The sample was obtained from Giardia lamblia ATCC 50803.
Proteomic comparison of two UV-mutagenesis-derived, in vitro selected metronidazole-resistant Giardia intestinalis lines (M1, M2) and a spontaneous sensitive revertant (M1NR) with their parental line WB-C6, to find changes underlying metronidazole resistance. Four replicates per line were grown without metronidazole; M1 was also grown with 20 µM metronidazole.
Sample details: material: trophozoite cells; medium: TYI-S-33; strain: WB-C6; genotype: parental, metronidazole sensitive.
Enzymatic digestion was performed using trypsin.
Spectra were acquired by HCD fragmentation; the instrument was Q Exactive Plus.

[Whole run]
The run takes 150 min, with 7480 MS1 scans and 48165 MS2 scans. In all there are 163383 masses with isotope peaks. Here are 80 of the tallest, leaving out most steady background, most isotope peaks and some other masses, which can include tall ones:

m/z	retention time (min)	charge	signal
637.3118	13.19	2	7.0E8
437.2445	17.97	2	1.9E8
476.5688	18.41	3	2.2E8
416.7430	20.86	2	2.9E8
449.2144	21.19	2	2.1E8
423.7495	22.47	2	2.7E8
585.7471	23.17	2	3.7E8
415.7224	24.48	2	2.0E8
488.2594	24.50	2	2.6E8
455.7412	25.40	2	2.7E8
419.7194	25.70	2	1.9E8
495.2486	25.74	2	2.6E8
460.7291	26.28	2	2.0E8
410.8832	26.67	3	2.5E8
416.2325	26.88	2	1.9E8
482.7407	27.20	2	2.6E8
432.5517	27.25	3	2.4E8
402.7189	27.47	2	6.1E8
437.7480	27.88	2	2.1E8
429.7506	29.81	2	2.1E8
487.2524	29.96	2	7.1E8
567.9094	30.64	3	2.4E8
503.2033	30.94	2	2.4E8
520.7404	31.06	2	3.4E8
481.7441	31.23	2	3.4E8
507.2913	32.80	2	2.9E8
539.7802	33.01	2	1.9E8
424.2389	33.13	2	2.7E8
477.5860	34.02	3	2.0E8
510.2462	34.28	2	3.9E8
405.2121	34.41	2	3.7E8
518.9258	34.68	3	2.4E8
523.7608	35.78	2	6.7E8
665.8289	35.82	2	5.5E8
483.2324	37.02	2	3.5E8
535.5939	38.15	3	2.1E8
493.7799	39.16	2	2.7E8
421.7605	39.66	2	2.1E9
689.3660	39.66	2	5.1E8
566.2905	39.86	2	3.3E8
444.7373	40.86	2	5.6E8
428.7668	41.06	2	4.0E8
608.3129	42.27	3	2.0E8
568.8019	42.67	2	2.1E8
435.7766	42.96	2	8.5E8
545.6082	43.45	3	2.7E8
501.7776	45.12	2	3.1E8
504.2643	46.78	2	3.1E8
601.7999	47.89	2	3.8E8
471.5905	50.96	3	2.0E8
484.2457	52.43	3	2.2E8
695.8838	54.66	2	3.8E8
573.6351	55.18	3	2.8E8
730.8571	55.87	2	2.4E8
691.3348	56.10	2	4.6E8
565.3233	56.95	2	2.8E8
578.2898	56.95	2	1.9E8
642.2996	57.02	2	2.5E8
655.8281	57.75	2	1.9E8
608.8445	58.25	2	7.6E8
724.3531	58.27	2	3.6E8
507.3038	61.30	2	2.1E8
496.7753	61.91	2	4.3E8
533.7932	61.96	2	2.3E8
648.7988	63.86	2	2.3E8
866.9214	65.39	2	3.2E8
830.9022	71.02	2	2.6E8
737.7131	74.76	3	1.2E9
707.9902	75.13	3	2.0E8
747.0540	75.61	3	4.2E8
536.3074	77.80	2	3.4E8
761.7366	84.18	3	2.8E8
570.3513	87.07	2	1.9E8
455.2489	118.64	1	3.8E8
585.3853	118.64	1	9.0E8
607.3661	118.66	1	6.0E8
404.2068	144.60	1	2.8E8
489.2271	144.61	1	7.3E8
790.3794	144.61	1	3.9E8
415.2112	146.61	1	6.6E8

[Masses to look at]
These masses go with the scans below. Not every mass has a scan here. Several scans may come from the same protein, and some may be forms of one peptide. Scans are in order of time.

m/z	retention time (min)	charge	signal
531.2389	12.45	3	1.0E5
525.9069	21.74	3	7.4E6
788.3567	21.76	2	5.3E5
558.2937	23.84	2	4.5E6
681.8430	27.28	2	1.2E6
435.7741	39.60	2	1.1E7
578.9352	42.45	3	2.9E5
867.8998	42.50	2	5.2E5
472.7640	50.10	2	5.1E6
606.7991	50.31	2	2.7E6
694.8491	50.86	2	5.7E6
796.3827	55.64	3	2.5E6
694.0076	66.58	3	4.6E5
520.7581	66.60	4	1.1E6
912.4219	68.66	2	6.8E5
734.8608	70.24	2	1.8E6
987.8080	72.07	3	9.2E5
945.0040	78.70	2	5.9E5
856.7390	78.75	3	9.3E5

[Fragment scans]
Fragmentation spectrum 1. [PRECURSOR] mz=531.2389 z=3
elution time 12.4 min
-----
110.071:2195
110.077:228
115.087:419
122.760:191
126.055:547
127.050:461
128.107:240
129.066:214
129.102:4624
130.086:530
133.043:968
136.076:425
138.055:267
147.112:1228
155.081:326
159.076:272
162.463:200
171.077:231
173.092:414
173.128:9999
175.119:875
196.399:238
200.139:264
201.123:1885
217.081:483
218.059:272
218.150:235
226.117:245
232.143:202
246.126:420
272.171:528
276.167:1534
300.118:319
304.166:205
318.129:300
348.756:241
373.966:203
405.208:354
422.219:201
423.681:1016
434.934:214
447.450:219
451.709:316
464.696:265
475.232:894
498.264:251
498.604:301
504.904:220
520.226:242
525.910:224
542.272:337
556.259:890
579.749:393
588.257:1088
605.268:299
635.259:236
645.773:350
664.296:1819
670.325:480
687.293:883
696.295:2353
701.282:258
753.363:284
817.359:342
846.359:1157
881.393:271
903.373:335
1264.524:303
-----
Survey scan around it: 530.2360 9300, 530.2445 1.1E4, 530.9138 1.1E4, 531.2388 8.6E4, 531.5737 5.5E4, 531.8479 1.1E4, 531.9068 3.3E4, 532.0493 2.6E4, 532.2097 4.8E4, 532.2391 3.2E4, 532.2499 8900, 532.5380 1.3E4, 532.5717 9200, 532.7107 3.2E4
Fragment annotation: 175.119: y1, 276.167: y2, 405.208: y3, 542.272: y4, 670.325: y5, 817.359: y6, 588.257: y9^2+, 645.773: y10^2+, 696.295: y11^2+, 201.123: b2, 753.363: y6-64, 464.696: y7-17^2+, 556.259: y9-64^2+, 579.749: y9-17^2+, 664.296: y11-64^2+, 687.293: y11-18^2+, 173.128: a2, 217.081: internal TD, 300.118: internal TDT-18, 318.129: internal TDT, 110.071: immonium H
Rank 1: TVTDTEQM[+15.9949]QHETR
Reliability: 99%
Competing matches: -
From: Uncharacterized protein (GL50803_0016504, A8BA54)
Probable second peptide in the scan: C[+57.0215]GPNC[+57.0215]PC[+57.0215]AK/2 at m/z 532.21, with 147.112: y1, 218.059: b2, 218.150: y2, 475.232: y4, 635.259: y5, 846.359: y7, 903.373: y8

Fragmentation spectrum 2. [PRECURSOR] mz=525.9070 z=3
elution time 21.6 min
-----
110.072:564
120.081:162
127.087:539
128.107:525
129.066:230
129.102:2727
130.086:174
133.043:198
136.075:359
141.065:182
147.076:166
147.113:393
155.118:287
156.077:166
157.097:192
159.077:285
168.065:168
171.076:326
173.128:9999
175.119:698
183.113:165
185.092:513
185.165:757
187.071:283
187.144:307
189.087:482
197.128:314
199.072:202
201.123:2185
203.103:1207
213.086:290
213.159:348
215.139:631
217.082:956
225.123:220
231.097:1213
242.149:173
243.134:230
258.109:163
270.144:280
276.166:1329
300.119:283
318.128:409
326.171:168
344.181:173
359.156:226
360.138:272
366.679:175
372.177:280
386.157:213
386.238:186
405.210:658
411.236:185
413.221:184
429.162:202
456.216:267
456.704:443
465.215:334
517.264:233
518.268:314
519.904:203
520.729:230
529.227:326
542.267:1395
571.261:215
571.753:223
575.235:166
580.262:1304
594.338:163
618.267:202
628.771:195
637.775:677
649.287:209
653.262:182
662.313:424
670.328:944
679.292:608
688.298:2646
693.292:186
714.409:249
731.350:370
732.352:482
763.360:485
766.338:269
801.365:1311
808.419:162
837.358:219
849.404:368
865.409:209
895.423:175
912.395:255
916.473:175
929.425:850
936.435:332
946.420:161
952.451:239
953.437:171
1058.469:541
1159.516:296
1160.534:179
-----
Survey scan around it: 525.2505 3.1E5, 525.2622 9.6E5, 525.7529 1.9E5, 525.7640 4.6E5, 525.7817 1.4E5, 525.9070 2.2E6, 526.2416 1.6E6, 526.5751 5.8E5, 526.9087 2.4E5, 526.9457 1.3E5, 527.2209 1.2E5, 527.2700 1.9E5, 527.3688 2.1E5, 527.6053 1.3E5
Compared with scan 1, the neutral mass is about 16.00 Da lighter. Recurring here: that scan's b2, y1, y2, y3, y4 and y5. Shifted by that mass, divided by the ion's charge: scan 1's y6 to 801.365, y9^2+ to 580.262, y10^2+ to 637.775, y11^2+ to 688.298.
Fragment annotation: 175.119: y1, 276.166: y2, 405.210: y3, 542.267: y4, 670.328: y5, 801.365: y6, 929.425: y7, 465.215: y7^2+, 1058.469: y8, 1159.516: y9, 580.262: y9^2+, 637.775: y10^2+, 688.298: y11^2+, 201.123: b2, 912.395: y7-17, 456.216: y7-18^2+, 456.704: y7-17^2+, 520.729: y8-18^2+, 571.261: y9-18^2+, 571.753: y9-17^2+, 628.771: y10-18^2+, 679.292: y11-18^2+, 183.113: b2-18, 173.128: a2, 519.904: p-18^3+, 189.087: internal TD-28, 199.072: internal TD-18, 203.103: internal TE-28, 213.086: internal TE-18, 217.082: internal TD, 231.097: internal TE, 258.109: internal EQ, 300.119: internal TDT-18, 318.128: internal TDT, 359.156: internal TEQ, 110.072: immonium H
Rank 1: TVTDTEQMQHETR
Reliability: 99%
Competing matches: -
From: Uncharacterized protein (GL50803_0016504, A8BA54)

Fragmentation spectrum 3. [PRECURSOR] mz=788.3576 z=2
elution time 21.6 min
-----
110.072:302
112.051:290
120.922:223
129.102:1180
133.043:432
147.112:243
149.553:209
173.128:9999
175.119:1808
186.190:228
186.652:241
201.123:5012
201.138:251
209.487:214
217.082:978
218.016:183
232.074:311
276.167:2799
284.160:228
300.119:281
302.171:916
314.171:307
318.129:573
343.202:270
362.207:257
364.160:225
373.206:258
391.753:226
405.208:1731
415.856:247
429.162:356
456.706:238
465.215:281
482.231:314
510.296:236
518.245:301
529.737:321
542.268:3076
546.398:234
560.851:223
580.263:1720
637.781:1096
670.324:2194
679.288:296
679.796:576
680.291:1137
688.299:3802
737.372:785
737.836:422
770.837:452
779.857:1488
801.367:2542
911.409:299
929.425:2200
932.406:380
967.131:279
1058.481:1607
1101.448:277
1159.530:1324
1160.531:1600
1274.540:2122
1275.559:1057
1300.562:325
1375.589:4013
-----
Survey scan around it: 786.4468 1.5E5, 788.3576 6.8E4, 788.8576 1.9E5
The same neutral mass as scan 2, in a different charge state and at about the same time. Shared peaks include scan 2's y4, y5, y6, y7, y7^2+, y9^2+, y10^2+ and y11^2+.
Fragment annotation: 175.119: y1, 276.167: y2, 405.208: y3, 542.268: y4, 670.324: y5, 801.367: y6, 929.425: y7, 465.215: y7^2+, 529.737: y8^2+, 580.263: y9^2+, 1274.540: y10, 637.781: y10^2+, 1375.589: y11, 688.299: y11^2+, 737.836: y12^2+, 201.123: b2, 302.171: b3, 518.245: b5, 911.409: y7-18, 456.706: y7-17^2+, 679.288: y11-18^2+, 284.160: b3-18, 173.128: a2, 217.082: internal TD, 300.119: internal TDT-18, 318.129: internal TDT, 110.072: immonium H
Rank 1: TVTDTEQMQHETR
Reliability: 99%
Competing matches: -
From: Uncharacterized protein (GL50803_0016504, A8BA54)

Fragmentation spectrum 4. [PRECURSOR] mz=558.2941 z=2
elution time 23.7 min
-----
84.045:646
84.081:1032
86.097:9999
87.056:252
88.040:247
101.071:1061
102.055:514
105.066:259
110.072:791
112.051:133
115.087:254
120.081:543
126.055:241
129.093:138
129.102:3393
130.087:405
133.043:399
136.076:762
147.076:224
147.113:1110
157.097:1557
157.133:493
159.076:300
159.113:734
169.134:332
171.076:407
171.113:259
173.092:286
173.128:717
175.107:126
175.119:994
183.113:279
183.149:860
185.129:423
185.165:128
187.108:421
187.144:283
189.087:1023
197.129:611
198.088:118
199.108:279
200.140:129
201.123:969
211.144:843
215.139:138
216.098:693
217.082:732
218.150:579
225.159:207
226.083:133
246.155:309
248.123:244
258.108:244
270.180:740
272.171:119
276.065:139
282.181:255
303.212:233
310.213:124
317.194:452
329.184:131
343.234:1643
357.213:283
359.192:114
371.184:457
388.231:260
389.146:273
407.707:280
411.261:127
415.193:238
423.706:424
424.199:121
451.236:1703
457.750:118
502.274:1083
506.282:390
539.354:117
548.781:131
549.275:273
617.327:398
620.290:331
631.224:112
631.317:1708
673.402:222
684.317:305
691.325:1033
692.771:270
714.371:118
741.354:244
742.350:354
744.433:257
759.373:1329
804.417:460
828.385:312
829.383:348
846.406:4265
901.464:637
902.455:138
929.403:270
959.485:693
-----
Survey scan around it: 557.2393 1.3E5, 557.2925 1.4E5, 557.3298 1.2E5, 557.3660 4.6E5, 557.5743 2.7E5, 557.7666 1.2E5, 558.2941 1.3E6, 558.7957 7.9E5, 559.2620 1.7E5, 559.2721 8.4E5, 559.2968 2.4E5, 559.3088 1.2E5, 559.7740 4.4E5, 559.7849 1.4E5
Fragment annotation: 175.119: y1, 246.155: y2, 317.194: y3, 388.231: y4, 502.274: y5, 631.317: y6, 759.373: y7, 846.406: y8, 423.706: y8^2+, 959.485: y9, 157.097: b2, 270.180: b3, 357.213: b4, 742.350: y7-17, 371.184: y7-18^2+, 829.383: y8-17, 415.193: y8-17^2+, 129.102: a2, 173.128: internal IS-28, 183.113: internal IS-18, 198.088: internal SQ-18, 201.123: internal IS, 216.098: internal SQ, 258.108: internal QE, 329.184: internal ISQ, 84.045: immonium E-18, 86.097: immonium L/I, 87.056: immonium N, 101.071: immonium Q, 102.055: immonium E
Rank 1: GVISQENAAAR
Reliability: 99%
Competing matches: -
From: Uncharacterized protein (GL50803_0016504, A8BA54)

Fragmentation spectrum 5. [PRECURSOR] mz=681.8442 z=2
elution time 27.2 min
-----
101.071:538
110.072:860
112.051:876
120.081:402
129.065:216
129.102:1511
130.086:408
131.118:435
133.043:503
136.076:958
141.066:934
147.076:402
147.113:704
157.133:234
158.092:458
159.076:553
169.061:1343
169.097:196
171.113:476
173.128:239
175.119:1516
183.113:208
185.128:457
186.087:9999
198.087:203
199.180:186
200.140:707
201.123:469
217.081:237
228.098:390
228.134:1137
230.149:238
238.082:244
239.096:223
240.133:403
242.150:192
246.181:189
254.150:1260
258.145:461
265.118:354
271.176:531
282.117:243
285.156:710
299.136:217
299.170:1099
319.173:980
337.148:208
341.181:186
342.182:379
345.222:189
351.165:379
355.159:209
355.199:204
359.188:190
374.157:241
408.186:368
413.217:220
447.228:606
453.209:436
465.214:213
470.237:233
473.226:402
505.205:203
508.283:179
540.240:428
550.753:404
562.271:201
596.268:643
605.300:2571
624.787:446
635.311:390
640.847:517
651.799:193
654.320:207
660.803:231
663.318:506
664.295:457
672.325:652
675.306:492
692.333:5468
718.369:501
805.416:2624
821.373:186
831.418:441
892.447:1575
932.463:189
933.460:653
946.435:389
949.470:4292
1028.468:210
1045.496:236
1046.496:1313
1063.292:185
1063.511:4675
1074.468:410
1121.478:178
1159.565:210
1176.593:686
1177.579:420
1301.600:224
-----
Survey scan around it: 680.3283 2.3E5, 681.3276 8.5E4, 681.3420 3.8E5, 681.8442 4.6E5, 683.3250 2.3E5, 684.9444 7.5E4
Fragment annotation: 175.119: y1, 319.173: y3, 447.228: y4, 605.300: y6, 692.333: y7, 805.416: y8, 892.447: y9, 949.470: y10, 1063.511: y11, 1176.593: y12, 186.087: b2, 299.170: b3, 413.217: b4, 470.237: b5, 675.306: y7-17, 1045.496: y11-18, 1046.496: y11-17, 1159.565: y12-17, 169.061: b2-17, 453.209: b5-17, 540.240: b6-17, 158.092: a2, 271.176: a3, 141.066: internal GT-18, 159.076: internal GT, 173.128: internal SL-28, 183.113: internal SL-18, 200.140: internal NI-28, 201.123: internal SL, 228.134: internal NI, 240.133: internal GSL-18, 258.145: internal GSL, 285.156: internal ING, 101.071: immonium Q
Rank 1: ANINGSLSGTQGSR selected as M+1
Reliability: 99%
Competing matches: -
From: Uncharacterized protein (GL50803_0016504, A8BA54)

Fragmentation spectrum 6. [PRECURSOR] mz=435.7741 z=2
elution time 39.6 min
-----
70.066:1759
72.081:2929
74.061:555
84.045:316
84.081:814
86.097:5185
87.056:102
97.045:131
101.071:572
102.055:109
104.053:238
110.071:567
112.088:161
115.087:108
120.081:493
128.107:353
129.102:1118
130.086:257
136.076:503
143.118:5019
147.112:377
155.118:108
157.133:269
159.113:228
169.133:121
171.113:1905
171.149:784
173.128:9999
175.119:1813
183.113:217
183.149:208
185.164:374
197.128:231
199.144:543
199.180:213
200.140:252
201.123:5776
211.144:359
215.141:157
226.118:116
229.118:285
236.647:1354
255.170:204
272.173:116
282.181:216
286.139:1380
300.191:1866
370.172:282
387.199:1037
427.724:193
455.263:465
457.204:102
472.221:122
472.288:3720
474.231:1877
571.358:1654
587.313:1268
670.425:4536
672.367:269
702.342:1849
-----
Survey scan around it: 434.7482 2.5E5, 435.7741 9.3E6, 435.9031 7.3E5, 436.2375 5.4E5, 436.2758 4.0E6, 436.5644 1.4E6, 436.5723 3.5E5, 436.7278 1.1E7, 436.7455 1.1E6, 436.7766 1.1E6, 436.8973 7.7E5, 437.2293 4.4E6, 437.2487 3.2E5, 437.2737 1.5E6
Fragment annotation: 175.119: y1, 472.288: y4, 236.647: y4^2+, 571.358: y5, 670.425: y6, 201.123: b2, 300.191: b3, 455.263: y4-17, 183.113: b2-18, 282.181: b3-18, 74.061: a1, 173.128: a2, 169.133: internal VP-28, 171.149: internal VV-28, 183.149: internal PI-28, 197.128: internal VP, 199.144: internal VV, 211.144: internal PI, 70.066: immonium P, 72.081: immonium V, 86.097: immonium L/I, 112.088: immonium R-17
Rank 1: TVVVPISR
Reliability: 95%
Competing matches: -
From: Uncharacterized protein (GL50803_0016504, A8BA54)
Probable second peptide in the scan: GLDLSPDR/2 at m/z 436.73, with 171.113: b2, 286.139: b3, 387.199: y3, 474.231: y4, 587.313: y5, 702.342: y6

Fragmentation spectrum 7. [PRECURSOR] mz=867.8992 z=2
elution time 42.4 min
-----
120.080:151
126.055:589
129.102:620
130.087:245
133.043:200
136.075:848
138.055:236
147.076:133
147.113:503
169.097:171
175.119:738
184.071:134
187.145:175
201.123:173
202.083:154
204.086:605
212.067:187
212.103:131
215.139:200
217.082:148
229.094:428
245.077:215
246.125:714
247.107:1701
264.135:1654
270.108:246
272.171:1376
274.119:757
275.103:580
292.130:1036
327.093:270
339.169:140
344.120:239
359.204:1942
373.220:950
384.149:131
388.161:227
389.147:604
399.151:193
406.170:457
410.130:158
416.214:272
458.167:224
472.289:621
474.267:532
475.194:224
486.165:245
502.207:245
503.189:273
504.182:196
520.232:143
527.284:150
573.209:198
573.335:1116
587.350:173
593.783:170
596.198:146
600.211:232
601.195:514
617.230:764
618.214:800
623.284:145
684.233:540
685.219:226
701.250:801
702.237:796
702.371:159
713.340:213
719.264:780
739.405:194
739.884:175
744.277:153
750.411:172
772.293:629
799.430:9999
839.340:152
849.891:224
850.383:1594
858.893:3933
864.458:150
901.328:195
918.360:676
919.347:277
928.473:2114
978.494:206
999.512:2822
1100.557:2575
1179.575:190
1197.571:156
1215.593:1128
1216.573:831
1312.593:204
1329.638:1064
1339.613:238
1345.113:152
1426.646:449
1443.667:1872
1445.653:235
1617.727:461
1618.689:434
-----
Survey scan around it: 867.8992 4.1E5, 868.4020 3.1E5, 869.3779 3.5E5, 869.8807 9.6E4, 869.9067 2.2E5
Fragment annotation: 175.119: y1, 272.171: y2, 359.204: y3, 472.289: y4, 573.335: y5, 702.371: y6, 799.430: y7, 928.473: y8, 999.512: y9, 1100.557: y10, 1215.593: y11, 1329.638: y12, 1443.667: y13, 292.130: b2, 406.170: b3, 1197.571: y11-18, 1312.593: y12-17, 1426.646: y13-17, 713.340: y13-18^2+, 274.119: b2-18, 275.103: b2-17, 388.161: b3-18, 389.147: b3-17, 502.207: b4-18, 503.189: b4-17, 617.230: b5-18, 618.214: b5-17, 719.264: b6-17, 918.360: b8-18, 919.347: b8-17, 264.135: a2, 858.893: p-18^2+, 187.145: internal TL-28, 201.123: internal LS, 215.139: internal TL, 217.082: internal DT, 229.094: internal NN, 344.120: internal NND, 136.075: immonium Y
Rank 1: QYNNDTAEPETLSPR
Reliability: 99%
Competing matches: -
From: Uncharacterized protein (GL50803_0016504, A8BA54)

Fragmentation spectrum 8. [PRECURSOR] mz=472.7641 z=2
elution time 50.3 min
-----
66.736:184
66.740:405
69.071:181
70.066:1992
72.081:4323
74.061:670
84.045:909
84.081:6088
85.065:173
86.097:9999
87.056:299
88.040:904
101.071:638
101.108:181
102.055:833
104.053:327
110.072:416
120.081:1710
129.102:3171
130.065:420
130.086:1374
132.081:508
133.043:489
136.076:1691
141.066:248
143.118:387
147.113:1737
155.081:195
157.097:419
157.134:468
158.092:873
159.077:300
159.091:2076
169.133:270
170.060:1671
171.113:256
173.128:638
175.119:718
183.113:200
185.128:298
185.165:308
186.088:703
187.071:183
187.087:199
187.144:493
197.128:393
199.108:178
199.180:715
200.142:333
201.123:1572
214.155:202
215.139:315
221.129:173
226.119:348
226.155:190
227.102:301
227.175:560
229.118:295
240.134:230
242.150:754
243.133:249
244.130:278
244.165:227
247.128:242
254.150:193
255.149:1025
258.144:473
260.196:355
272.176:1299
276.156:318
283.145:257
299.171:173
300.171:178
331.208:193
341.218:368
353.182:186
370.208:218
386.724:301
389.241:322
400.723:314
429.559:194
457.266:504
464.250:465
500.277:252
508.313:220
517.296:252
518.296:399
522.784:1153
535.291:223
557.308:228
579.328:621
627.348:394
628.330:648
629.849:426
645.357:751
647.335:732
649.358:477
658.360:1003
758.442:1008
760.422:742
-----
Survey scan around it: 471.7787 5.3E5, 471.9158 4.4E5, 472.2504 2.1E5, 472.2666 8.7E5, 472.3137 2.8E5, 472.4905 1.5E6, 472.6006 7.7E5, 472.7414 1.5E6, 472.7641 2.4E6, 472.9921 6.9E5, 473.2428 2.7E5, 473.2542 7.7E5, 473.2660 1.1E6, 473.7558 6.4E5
Fragment annotation: 147.113: y1, 276.156: y2, 389.241: y3, 517.296: y4, 645.357: y5, 758.442: y6, 300.171: b2, 129.102: y1-18, 130.086: y1-17, 258.144: y2-18, 627.348: y5-18, 628.330: y5-17, 272.176: a2, 464.250: p-17^2+, 370.208: internal LQQ, 84.045: immonium E-18, 84.081: immonium K-17, 86.097: immonium L/I, 101.071: immonium Q, 101.108: immonium K, 102.055: immonium E, 159.091: immonium W
Rank 1: WLQQLEK
Reliability: 99%
Competing matches: -
From: Uncharacterized protein (GL50803_0016504, A8BA54)

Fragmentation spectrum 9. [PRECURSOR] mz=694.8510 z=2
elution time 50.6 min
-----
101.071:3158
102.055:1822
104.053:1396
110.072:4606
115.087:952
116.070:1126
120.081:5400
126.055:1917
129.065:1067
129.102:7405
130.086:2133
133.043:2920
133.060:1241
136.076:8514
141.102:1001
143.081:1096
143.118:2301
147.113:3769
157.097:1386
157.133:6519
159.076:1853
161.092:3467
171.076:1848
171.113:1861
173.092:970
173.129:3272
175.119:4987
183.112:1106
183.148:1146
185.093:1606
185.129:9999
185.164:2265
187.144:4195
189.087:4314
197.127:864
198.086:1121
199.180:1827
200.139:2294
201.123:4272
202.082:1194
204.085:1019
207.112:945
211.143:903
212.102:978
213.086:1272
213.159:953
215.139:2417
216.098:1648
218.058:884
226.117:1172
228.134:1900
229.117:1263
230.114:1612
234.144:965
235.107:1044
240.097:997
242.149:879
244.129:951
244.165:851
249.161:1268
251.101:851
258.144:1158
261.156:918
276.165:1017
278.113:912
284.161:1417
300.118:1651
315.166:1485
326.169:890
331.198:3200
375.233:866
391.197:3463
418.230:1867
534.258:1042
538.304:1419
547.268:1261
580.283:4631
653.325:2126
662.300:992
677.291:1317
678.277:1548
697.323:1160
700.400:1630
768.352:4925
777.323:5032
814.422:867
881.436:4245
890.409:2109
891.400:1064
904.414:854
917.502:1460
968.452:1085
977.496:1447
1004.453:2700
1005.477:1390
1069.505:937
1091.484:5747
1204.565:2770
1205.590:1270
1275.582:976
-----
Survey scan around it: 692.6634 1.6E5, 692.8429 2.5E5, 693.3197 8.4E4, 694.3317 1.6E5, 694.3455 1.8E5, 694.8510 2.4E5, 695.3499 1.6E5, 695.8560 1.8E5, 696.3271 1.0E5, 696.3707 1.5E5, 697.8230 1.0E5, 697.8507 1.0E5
Fragment annotation: 147.113: y1, 234.144: y2, 331.198: y3, 418.230: y4, 547.268: y5, 662.300: y6, 777.323: y7, 890.409: y8, 1004.453: y9, 1091.484: y10, 1204.565: y11, 185.129: b2, 129.102: y1-18, 130.086: y1-17, 157.133: a2, 315.166: internal LSN, 102.055: immonium E
Rank 1: IALSNIDDESPSK
Reliability: 99%
Competing matches: -
From: Uncharacterized protein (GL50803_0016504, A8BA54)

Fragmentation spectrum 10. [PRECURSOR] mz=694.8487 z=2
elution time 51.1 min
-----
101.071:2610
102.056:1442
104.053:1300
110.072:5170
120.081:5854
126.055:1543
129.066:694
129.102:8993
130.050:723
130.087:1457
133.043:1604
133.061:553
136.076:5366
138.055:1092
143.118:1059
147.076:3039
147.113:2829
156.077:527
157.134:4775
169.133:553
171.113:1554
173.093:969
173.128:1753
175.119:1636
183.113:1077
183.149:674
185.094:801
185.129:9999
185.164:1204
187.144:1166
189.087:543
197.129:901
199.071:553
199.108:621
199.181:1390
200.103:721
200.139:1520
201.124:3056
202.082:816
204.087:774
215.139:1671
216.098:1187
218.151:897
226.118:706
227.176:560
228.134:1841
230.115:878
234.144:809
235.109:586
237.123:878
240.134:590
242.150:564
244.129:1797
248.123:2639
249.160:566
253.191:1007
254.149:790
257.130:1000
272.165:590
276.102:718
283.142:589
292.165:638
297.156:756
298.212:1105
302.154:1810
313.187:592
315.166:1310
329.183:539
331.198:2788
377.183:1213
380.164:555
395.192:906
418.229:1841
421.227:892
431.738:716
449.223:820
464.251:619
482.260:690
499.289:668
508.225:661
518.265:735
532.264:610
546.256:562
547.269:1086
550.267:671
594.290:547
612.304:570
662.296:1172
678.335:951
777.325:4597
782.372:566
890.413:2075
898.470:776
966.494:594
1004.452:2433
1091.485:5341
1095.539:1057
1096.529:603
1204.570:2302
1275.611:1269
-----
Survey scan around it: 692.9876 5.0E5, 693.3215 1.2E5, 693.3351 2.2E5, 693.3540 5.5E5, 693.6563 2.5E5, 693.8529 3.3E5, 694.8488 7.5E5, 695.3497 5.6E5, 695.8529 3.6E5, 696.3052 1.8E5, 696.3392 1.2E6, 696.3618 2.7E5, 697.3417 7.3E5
Same precursor as scan 9. Recurring here: that scan's y4, y5, y6, y7, y8, y9, y10 and y11.
Fragment annotation: 147.113: y1, 234.144: y2, 331.198: y3, 418.229: y4, 547.269: y5, 662.296: y6, 777.325: y7, 890.413: y8, 1004.452: y9, 1091.485: y10, 1204.570: y11, 1275.611: y12, 185.129: b2, 298.212: b3, 499.289: b5, 129.102: y1-18, 130.087: y1-17, 313.187: y3-18, 380.164: y7-18^2+, 482.260: b5-17, 157.134: a2, 297.156: internal LSN-18, 315.166: internal LSN, 102.056: immonium E
Rank 1: IALSNIDDESPSK
Reliability: 99%
Competing matches: -
From: Uncharacterized protein (GL50803_0016504, A8BA54)

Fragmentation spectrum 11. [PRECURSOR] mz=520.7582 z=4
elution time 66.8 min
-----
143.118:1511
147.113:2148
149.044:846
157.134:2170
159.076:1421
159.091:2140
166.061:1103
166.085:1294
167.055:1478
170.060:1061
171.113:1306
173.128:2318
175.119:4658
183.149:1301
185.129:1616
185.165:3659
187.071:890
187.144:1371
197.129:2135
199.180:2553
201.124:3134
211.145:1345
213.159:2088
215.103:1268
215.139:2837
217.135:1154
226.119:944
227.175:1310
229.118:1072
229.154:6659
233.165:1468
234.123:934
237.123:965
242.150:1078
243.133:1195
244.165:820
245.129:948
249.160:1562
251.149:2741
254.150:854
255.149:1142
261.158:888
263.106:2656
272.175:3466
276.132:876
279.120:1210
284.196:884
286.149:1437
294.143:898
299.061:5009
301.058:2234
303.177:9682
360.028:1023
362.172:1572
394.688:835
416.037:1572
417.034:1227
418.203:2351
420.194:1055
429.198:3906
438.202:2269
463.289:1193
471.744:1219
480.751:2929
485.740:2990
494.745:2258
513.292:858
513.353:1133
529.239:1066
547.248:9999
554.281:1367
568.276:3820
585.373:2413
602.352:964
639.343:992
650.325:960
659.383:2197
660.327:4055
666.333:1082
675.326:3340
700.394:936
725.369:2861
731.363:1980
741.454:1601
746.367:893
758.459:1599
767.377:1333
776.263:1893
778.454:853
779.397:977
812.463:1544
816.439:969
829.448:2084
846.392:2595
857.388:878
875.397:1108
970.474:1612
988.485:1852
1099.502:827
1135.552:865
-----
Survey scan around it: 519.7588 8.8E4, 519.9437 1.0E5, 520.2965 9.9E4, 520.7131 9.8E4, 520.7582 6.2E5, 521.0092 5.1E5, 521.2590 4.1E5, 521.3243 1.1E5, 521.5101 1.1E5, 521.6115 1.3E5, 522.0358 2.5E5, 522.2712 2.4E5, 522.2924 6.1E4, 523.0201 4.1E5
Fragment annotation: 175.119: y1, 303.177: y2, 418.203: y3, 547.248: y4, 660.327: y5, 731.363: y6, 846.392: y7, 251.149: b2, 394.688: b7^2+, 875.397: b8, 438.202: b8^2+, 988.485: b9, 494.745: b9^2+, 1135.552: b10, 568.276: b10^2+, 675.326: b12^2+, 767.377: b14^2+, 286.149: y2-17, 529.239: y4-18, 857.388: b8-18, 429.198: b8-18^2+, 970.474: b9-18, 485.740: b9-18^2+, 362.172: internal FVD
Rank 1: IHTPHDSSIFVDAIEDQR
Reliability: 99%
Competing matches: -
From: Uncharacterized protein (GL50803_0016504, A8BA54)

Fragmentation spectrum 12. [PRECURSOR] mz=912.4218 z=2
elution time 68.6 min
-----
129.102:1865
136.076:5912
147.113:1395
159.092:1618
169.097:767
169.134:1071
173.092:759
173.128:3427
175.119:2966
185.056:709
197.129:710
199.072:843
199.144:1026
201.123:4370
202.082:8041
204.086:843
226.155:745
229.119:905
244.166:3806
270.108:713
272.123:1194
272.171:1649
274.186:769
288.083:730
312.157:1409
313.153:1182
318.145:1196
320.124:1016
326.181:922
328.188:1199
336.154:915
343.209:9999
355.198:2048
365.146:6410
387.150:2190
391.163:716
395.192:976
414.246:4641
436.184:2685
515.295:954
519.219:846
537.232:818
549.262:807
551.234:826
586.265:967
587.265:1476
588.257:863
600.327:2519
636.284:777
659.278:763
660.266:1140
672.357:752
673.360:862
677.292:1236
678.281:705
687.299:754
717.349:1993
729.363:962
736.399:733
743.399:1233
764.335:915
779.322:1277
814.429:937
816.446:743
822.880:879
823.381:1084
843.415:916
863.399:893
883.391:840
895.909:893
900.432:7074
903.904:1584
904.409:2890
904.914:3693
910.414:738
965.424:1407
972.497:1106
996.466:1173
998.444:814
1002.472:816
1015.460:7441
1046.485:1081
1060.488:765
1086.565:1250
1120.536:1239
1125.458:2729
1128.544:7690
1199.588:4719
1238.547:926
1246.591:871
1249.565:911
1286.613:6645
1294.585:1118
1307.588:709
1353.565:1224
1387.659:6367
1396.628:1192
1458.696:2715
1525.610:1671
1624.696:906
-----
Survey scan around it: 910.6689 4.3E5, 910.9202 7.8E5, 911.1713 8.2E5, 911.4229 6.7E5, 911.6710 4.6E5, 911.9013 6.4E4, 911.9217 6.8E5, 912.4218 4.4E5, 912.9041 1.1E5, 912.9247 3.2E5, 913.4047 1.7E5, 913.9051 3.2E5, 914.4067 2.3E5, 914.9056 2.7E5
Fragment annotation: 175.119: y1, 343.209: y3, 414.246: y4, 600.327: y5, 729.363: y6, 843.415: y7, 900.432: y8, 1015.460: y9, 1128.544: y10, 1199.588: y11, 1286.613: y12, 1387.659: y13, 1458.696: y14, 202.082: b2, 365.146: b3, 436.184: b4, 537.232: b5, 326.181: y3-17, 185.056: b2-17, 519.219: b5-18, 677.292: b7-18, 169.097: internal AP, 173.092: internal AT, 201.123: internal LD-28, 229.119: internal LD, 318.145: internal YAT-18, 336.154: internal YAT, 136.076: immonium Y, 159.092: immonium W
Rank 1: SNYATSALDGNEWAPAR selected as M+1
Reliability: 99%
Competing matches: -
From: Uncharacterized protein (GL50803_0016504, A8BA54)

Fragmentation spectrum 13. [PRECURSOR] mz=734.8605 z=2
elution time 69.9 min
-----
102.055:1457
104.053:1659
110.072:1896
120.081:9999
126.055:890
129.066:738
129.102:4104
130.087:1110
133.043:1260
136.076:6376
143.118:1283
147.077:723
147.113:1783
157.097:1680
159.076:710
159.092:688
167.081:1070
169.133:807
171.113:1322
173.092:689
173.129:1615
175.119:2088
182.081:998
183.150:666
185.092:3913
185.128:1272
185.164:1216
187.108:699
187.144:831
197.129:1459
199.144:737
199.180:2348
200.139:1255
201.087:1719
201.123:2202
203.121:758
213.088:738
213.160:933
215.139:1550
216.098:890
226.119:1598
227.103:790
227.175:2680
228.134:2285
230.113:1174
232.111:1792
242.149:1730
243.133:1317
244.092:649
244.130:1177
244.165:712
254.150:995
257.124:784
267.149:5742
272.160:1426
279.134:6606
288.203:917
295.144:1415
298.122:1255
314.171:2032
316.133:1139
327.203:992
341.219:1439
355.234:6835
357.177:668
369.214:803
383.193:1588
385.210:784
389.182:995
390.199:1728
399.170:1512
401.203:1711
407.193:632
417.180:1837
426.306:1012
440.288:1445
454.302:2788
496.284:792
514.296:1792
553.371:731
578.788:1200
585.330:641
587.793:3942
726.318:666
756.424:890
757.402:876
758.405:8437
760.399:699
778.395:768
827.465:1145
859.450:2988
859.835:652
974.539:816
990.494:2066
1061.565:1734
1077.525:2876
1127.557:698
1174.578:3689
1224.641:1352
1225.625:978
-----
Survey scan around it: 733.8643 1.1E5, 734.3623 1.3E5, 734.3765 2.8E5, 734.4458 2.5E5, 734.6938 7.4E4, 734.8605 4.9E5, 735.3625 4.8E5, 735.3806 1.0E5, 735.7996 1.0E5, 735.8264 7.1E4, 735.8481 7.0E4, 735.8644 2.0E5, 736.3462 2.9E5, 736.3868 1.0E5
Fragment annotation: 147.113: y1, 390.199: y3, 758.405: y7, 859.450: y8, 990.494: y9, 1077.525: y10, 1174.578: y11, 587.793: y11^2+, 295.144: b2, 129.102: y1-18, 130.087: y1-17, 578.788: y11-18^2+, 267.149: a2, 254.150: internal SAI-18, 272.160: internal SAI, 298.122: internal PSM-18, 316.133: internal PSM, 357.177: internal INE, 369.214: internal PSAI, 417.180: internal PSMT, 102.055: immonium E, 104.053: immonium M, 120.081: immonium F
Rank 1: FFPSMTPSAINEK
Reliability: 99%
Competing matches: -
From: Uncharacterized protein (GL50803_0016504, A8BA54)

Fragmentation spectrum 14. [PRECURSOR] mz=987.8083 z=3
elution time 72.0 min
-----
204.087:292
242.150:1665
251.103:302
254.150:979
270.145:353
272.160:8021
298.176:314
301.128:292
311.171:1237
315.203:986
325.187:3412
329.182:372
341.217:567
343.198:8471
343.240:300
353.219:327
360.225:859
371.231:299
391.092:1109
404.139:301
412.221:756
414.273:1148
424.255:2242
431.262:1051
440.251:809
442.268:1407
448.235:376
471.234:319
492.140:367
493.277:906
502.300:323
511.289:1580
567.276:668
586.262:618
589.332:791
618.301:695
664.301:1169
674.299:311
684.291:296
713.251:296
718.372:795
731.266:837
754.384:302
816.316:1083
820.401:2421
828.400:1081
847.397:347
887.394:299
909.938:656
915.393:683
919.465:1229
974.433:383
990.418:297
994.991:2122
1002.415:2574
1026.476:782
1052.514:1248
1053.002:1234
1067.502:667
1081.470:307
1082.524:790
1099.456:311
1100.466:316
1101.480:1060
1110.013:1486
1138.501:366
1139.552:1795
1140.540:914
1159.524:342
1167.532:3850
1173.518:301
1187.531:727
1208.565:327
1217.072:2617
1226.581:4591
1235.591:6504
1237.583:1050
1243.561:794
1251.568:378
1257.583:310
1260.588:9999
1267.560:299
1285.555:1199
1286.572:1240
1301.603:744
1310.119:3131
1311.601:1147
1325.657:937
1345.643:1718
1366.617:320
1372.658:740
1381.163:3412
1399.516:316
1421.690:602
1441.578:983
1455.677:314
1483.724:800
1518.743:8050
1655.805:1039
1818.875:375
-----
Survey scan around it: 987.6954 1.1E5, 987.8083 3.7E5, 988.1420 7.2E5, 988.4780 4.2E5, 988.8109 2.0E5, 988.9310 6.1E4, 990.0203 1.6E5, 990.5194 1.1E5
Fragment annotation: 360.225: y3, 431.262: y4, 502.300: y5, 589.332: y6, 718.372: y7, 1067.502: y10, 1235.591: y12, 618.301: y12^2+, 1421.690: y14, 1518.743: y15, 1655.805: y16, 828.400: y16^2+, 1818.875: y17, 909.938: y17^2+, 994.991: y19^2+, 1052.514: y20^2+, 1110.013: y21^2+, 1167.532: y22^2+, 1217.072: y23^2+, 1260.588: y24^2+, 1310.119: y25^2+, 1345.643: y26^2+, 1381.163: y27^2+, 272.160: b3, 343.198: b4, 442.268: b5, 1301.603: b26^2+, 1208.565: y23-17^2+, 1251.568: y24-18^2+, 1372.658: y27-17^2+, 254.150: b3-18, 325.187: b4-18, 424.255: b5-18, 511.289: b6-18, 315.203: a4, 414.273: a5, 242.150: internal VAA, 301.128: internal YH, 329.182: internal AAVS, 341.217: internal VAAV, 471.234: internal GIYH
Rank 1: TVAAVSVDDDGIYHPSVPAGYEESAANVK
Reliability: 99%
Competing matches: -
From: Uncharacterized protein (GL50803_0016504, A8BA54)

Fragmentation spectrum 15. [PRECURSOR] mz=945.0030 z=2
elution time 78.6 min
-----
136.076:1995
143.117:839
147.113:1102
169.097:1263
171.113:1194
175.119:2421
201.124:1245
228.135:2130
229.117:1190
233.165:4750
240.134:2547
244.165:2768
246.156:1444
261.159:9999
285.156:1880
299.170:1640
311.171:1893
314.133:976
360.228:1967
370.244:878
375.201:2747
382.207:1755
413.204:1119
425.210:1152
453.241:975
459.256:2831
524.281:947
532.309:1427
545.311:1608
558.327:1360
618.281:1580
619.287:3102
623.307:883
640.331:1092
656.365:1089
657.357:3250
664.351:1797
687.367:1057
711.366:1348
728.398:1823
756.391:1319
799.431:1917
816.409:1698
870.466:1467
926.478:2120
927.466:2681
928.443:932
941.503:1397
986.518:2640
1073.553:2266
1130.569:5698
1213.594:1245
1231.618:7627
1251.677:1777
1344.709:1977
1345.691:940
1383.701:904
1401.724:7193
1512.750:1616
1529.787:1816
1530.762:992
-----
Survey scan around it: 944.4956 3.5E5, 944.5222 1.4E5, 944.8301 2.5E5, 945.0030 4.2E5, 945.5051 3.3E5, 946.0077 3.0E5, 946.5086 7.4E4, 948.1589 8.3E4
Fragment annotation: 147.113: y1, 244.165: y2, 459.256: y5, 558.327: y6, 687.367: y7, 816.409: y8, 986.518: y10, 1073.553: y11, 1130.569: y12, 1231.618: y13, 1344.709: y14, 1401.724: y15, 1529.787: y16, 261.159: b2, 360.228: b3, 545.311: b5, 1213.594: y13-18, 1383.701: y15-18, 1512.750: y16-17, 756.391: y16-18^2+, 799.431: b8-17, 233.165: a2, 143.117: internal GL-28, 171.113: internal GL, 201.124: internal EV-28, 228.135: internal VQ, 229.117: internal EV, 285.156: internal VQG, 299.170: internal QGL, 375.201: internal FVQ
Rank 1: IFVQGLTGSGLEEVGGTPK
Reliability: 99%
Competing matches: -
From: Uncharacterized protein (GL50803_0016504, A8BA54)

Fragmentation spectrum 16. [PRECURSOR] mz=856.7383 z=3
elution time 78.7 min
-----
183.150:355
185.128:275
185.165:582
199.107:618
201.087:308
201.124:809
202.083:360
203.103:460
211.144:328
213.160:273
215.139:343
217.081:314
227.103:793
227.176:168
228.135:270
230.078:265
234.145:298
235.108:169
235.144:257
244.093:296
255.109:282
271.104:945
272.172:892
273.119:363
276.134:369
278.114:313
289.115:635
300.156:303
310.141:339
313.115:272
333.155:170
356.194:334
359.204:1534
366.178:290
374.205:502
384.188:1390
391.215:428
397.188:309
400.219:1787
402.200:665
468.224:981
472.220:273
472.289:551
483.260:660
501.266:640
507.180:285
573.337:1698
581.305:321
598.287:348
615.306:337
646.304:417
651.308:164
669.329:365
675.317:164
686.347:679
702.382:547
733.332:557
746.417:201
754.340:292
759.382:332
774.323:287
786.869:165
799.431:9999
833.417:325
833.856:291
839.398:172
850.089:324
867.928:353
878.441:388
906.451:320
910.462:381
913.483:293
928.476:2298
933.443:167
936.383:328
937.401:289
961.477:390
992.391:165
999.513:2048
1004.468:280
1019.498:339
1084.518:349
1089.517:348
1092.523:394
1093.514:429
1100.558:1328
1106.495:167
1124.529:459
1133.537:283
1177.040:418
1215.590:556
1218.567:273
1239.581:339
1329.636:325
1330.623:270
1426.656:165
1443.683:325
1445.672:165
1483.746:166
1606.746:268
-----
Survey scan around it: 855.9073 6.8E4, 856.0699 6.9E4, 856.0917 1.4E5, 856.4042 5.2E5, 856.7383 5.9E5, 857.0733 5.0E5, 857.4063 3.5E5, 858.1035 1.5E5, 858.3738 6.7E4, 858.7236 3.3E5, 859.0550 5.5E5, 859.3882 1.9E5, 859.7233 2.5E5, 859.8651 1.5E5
Fragment annotation: 272.172: y2, 359.204: y3, 472.289: y4, 573.337: y5, 702.382: y6, 799.431: y7, 400.219: y7^2+, 928.476: y8, 999.513: y9, 1100.558: y10, 1215.590: y11, 1329.636: y12, 1443.683: y13, 1606.746: y14, 202.083: b3, 289.115: b4, 402.200: b5, 501.266: b6, 615.306: b7, 686.347: b8, 833.417: b9, 961.477: b10, 1124.529: b11, 228.135: y4-17^2+, 391.215: y7-18^2+, 910.462: y8-18, 1426.656: y13-17, 271.104: b4-18, 384.188: b5-18, 483.260: b6-18, 598.287: b7-17, 669.329: b8-17, 374.205: a5, 185.165: internal IV-28, 199.107: internal EP-28, 201.087: internal AE, 201.124: internal SI, 213.160: internal IV, 215.139: internal TL, 217.081: internal DT, 227.103: internal EP, 230.078: internal ND, 276.134: internal FQ, 278.114: internal YN, 333.155: internal NAF
Rank 1: SGGSIVNAFQYNNDTAEPETLSPR selected as M+1
Reliability: 99%
Competing matches: -
From: Uncharacterized protein (GL50803_0016504, A8BA54)

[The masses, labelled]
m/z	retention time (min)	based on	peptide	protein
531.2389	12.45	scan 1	TVTDTEQM[+15.9949]QHETR	Uncharacterized protein (A8BA54)
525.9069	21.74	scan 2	TVTDTEQMQHETR	Uncharacterized protein (A8BA54)
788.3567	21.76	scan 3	TVTDTEQMQHETR	Uncharacterized protein (A8BA54)
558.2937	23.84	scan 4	GVISQENAAAR	Uncharacterized protein (A8BA54)
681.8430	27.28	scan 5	ANINGSLSGTQGSR selected as M+1	Uncharacterized protein (A8BA54)
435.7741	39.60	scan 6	TVVVPISR	Uncharacterized protein (A8BA54)
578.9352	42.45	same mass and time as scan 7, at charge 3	QYNNDTAEPETLSPR	Uncharacterized protein (A8BA54)
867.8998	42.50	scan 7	QYNNDTAEPETLSPR	Uncharacterized protein (A8BA54)
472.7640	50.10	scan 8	WLQQLEK	Uncharacterized protein (A8BA54)
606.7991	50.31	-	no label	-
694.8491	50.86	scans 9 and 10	IALSNIDDESPSK	Uncharacterized protein (A8BA54)
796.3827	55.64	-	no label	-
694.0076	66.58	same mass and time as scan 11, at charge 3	IHTPHDSSIFVDAIEDQR	Uncharacterized protein (A8BA54)
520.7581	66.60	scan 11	IHTPHDSSIFVDAIEDQR	Uncharacterized protein (A8BA54)
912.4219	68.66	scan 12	SNYATSALDGNEWAPAR selected as M+1	Uncharacterized protein (A8BA54)
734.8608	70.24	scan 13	FFPSMTPSAINEK	Uncharacterized protein (A8BA54)
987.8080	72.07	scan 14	TVAAVSVDDDGIYHPSVPAGYEESAANVK	Uncharacterized protein (A8BA54)
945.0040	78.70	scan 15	IFVQGLTGSGLEEVGGTPK	Uncharacterized protein (A8BA54)
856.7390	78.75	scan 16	SGGSIVNAFQYNNDTAEPETLSPR selected as M+1	Uncharacterized protein (A8BA54)

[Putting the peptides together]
- Scans 1, 2, 3, 4, 5, 6, 7, 8, 9, 10, 11, 12, 13, 14, 15 and 16: 13 peptides of Uncharacterized protein (GL50803_0016504, A8BA54). These scans cover residues 38-66, 130-143, 218-230, 317-323, 325-348, 378-385, 412-424, 448-465, 472-482, 544-560, 602-620 and 662-674 of its 886 residues.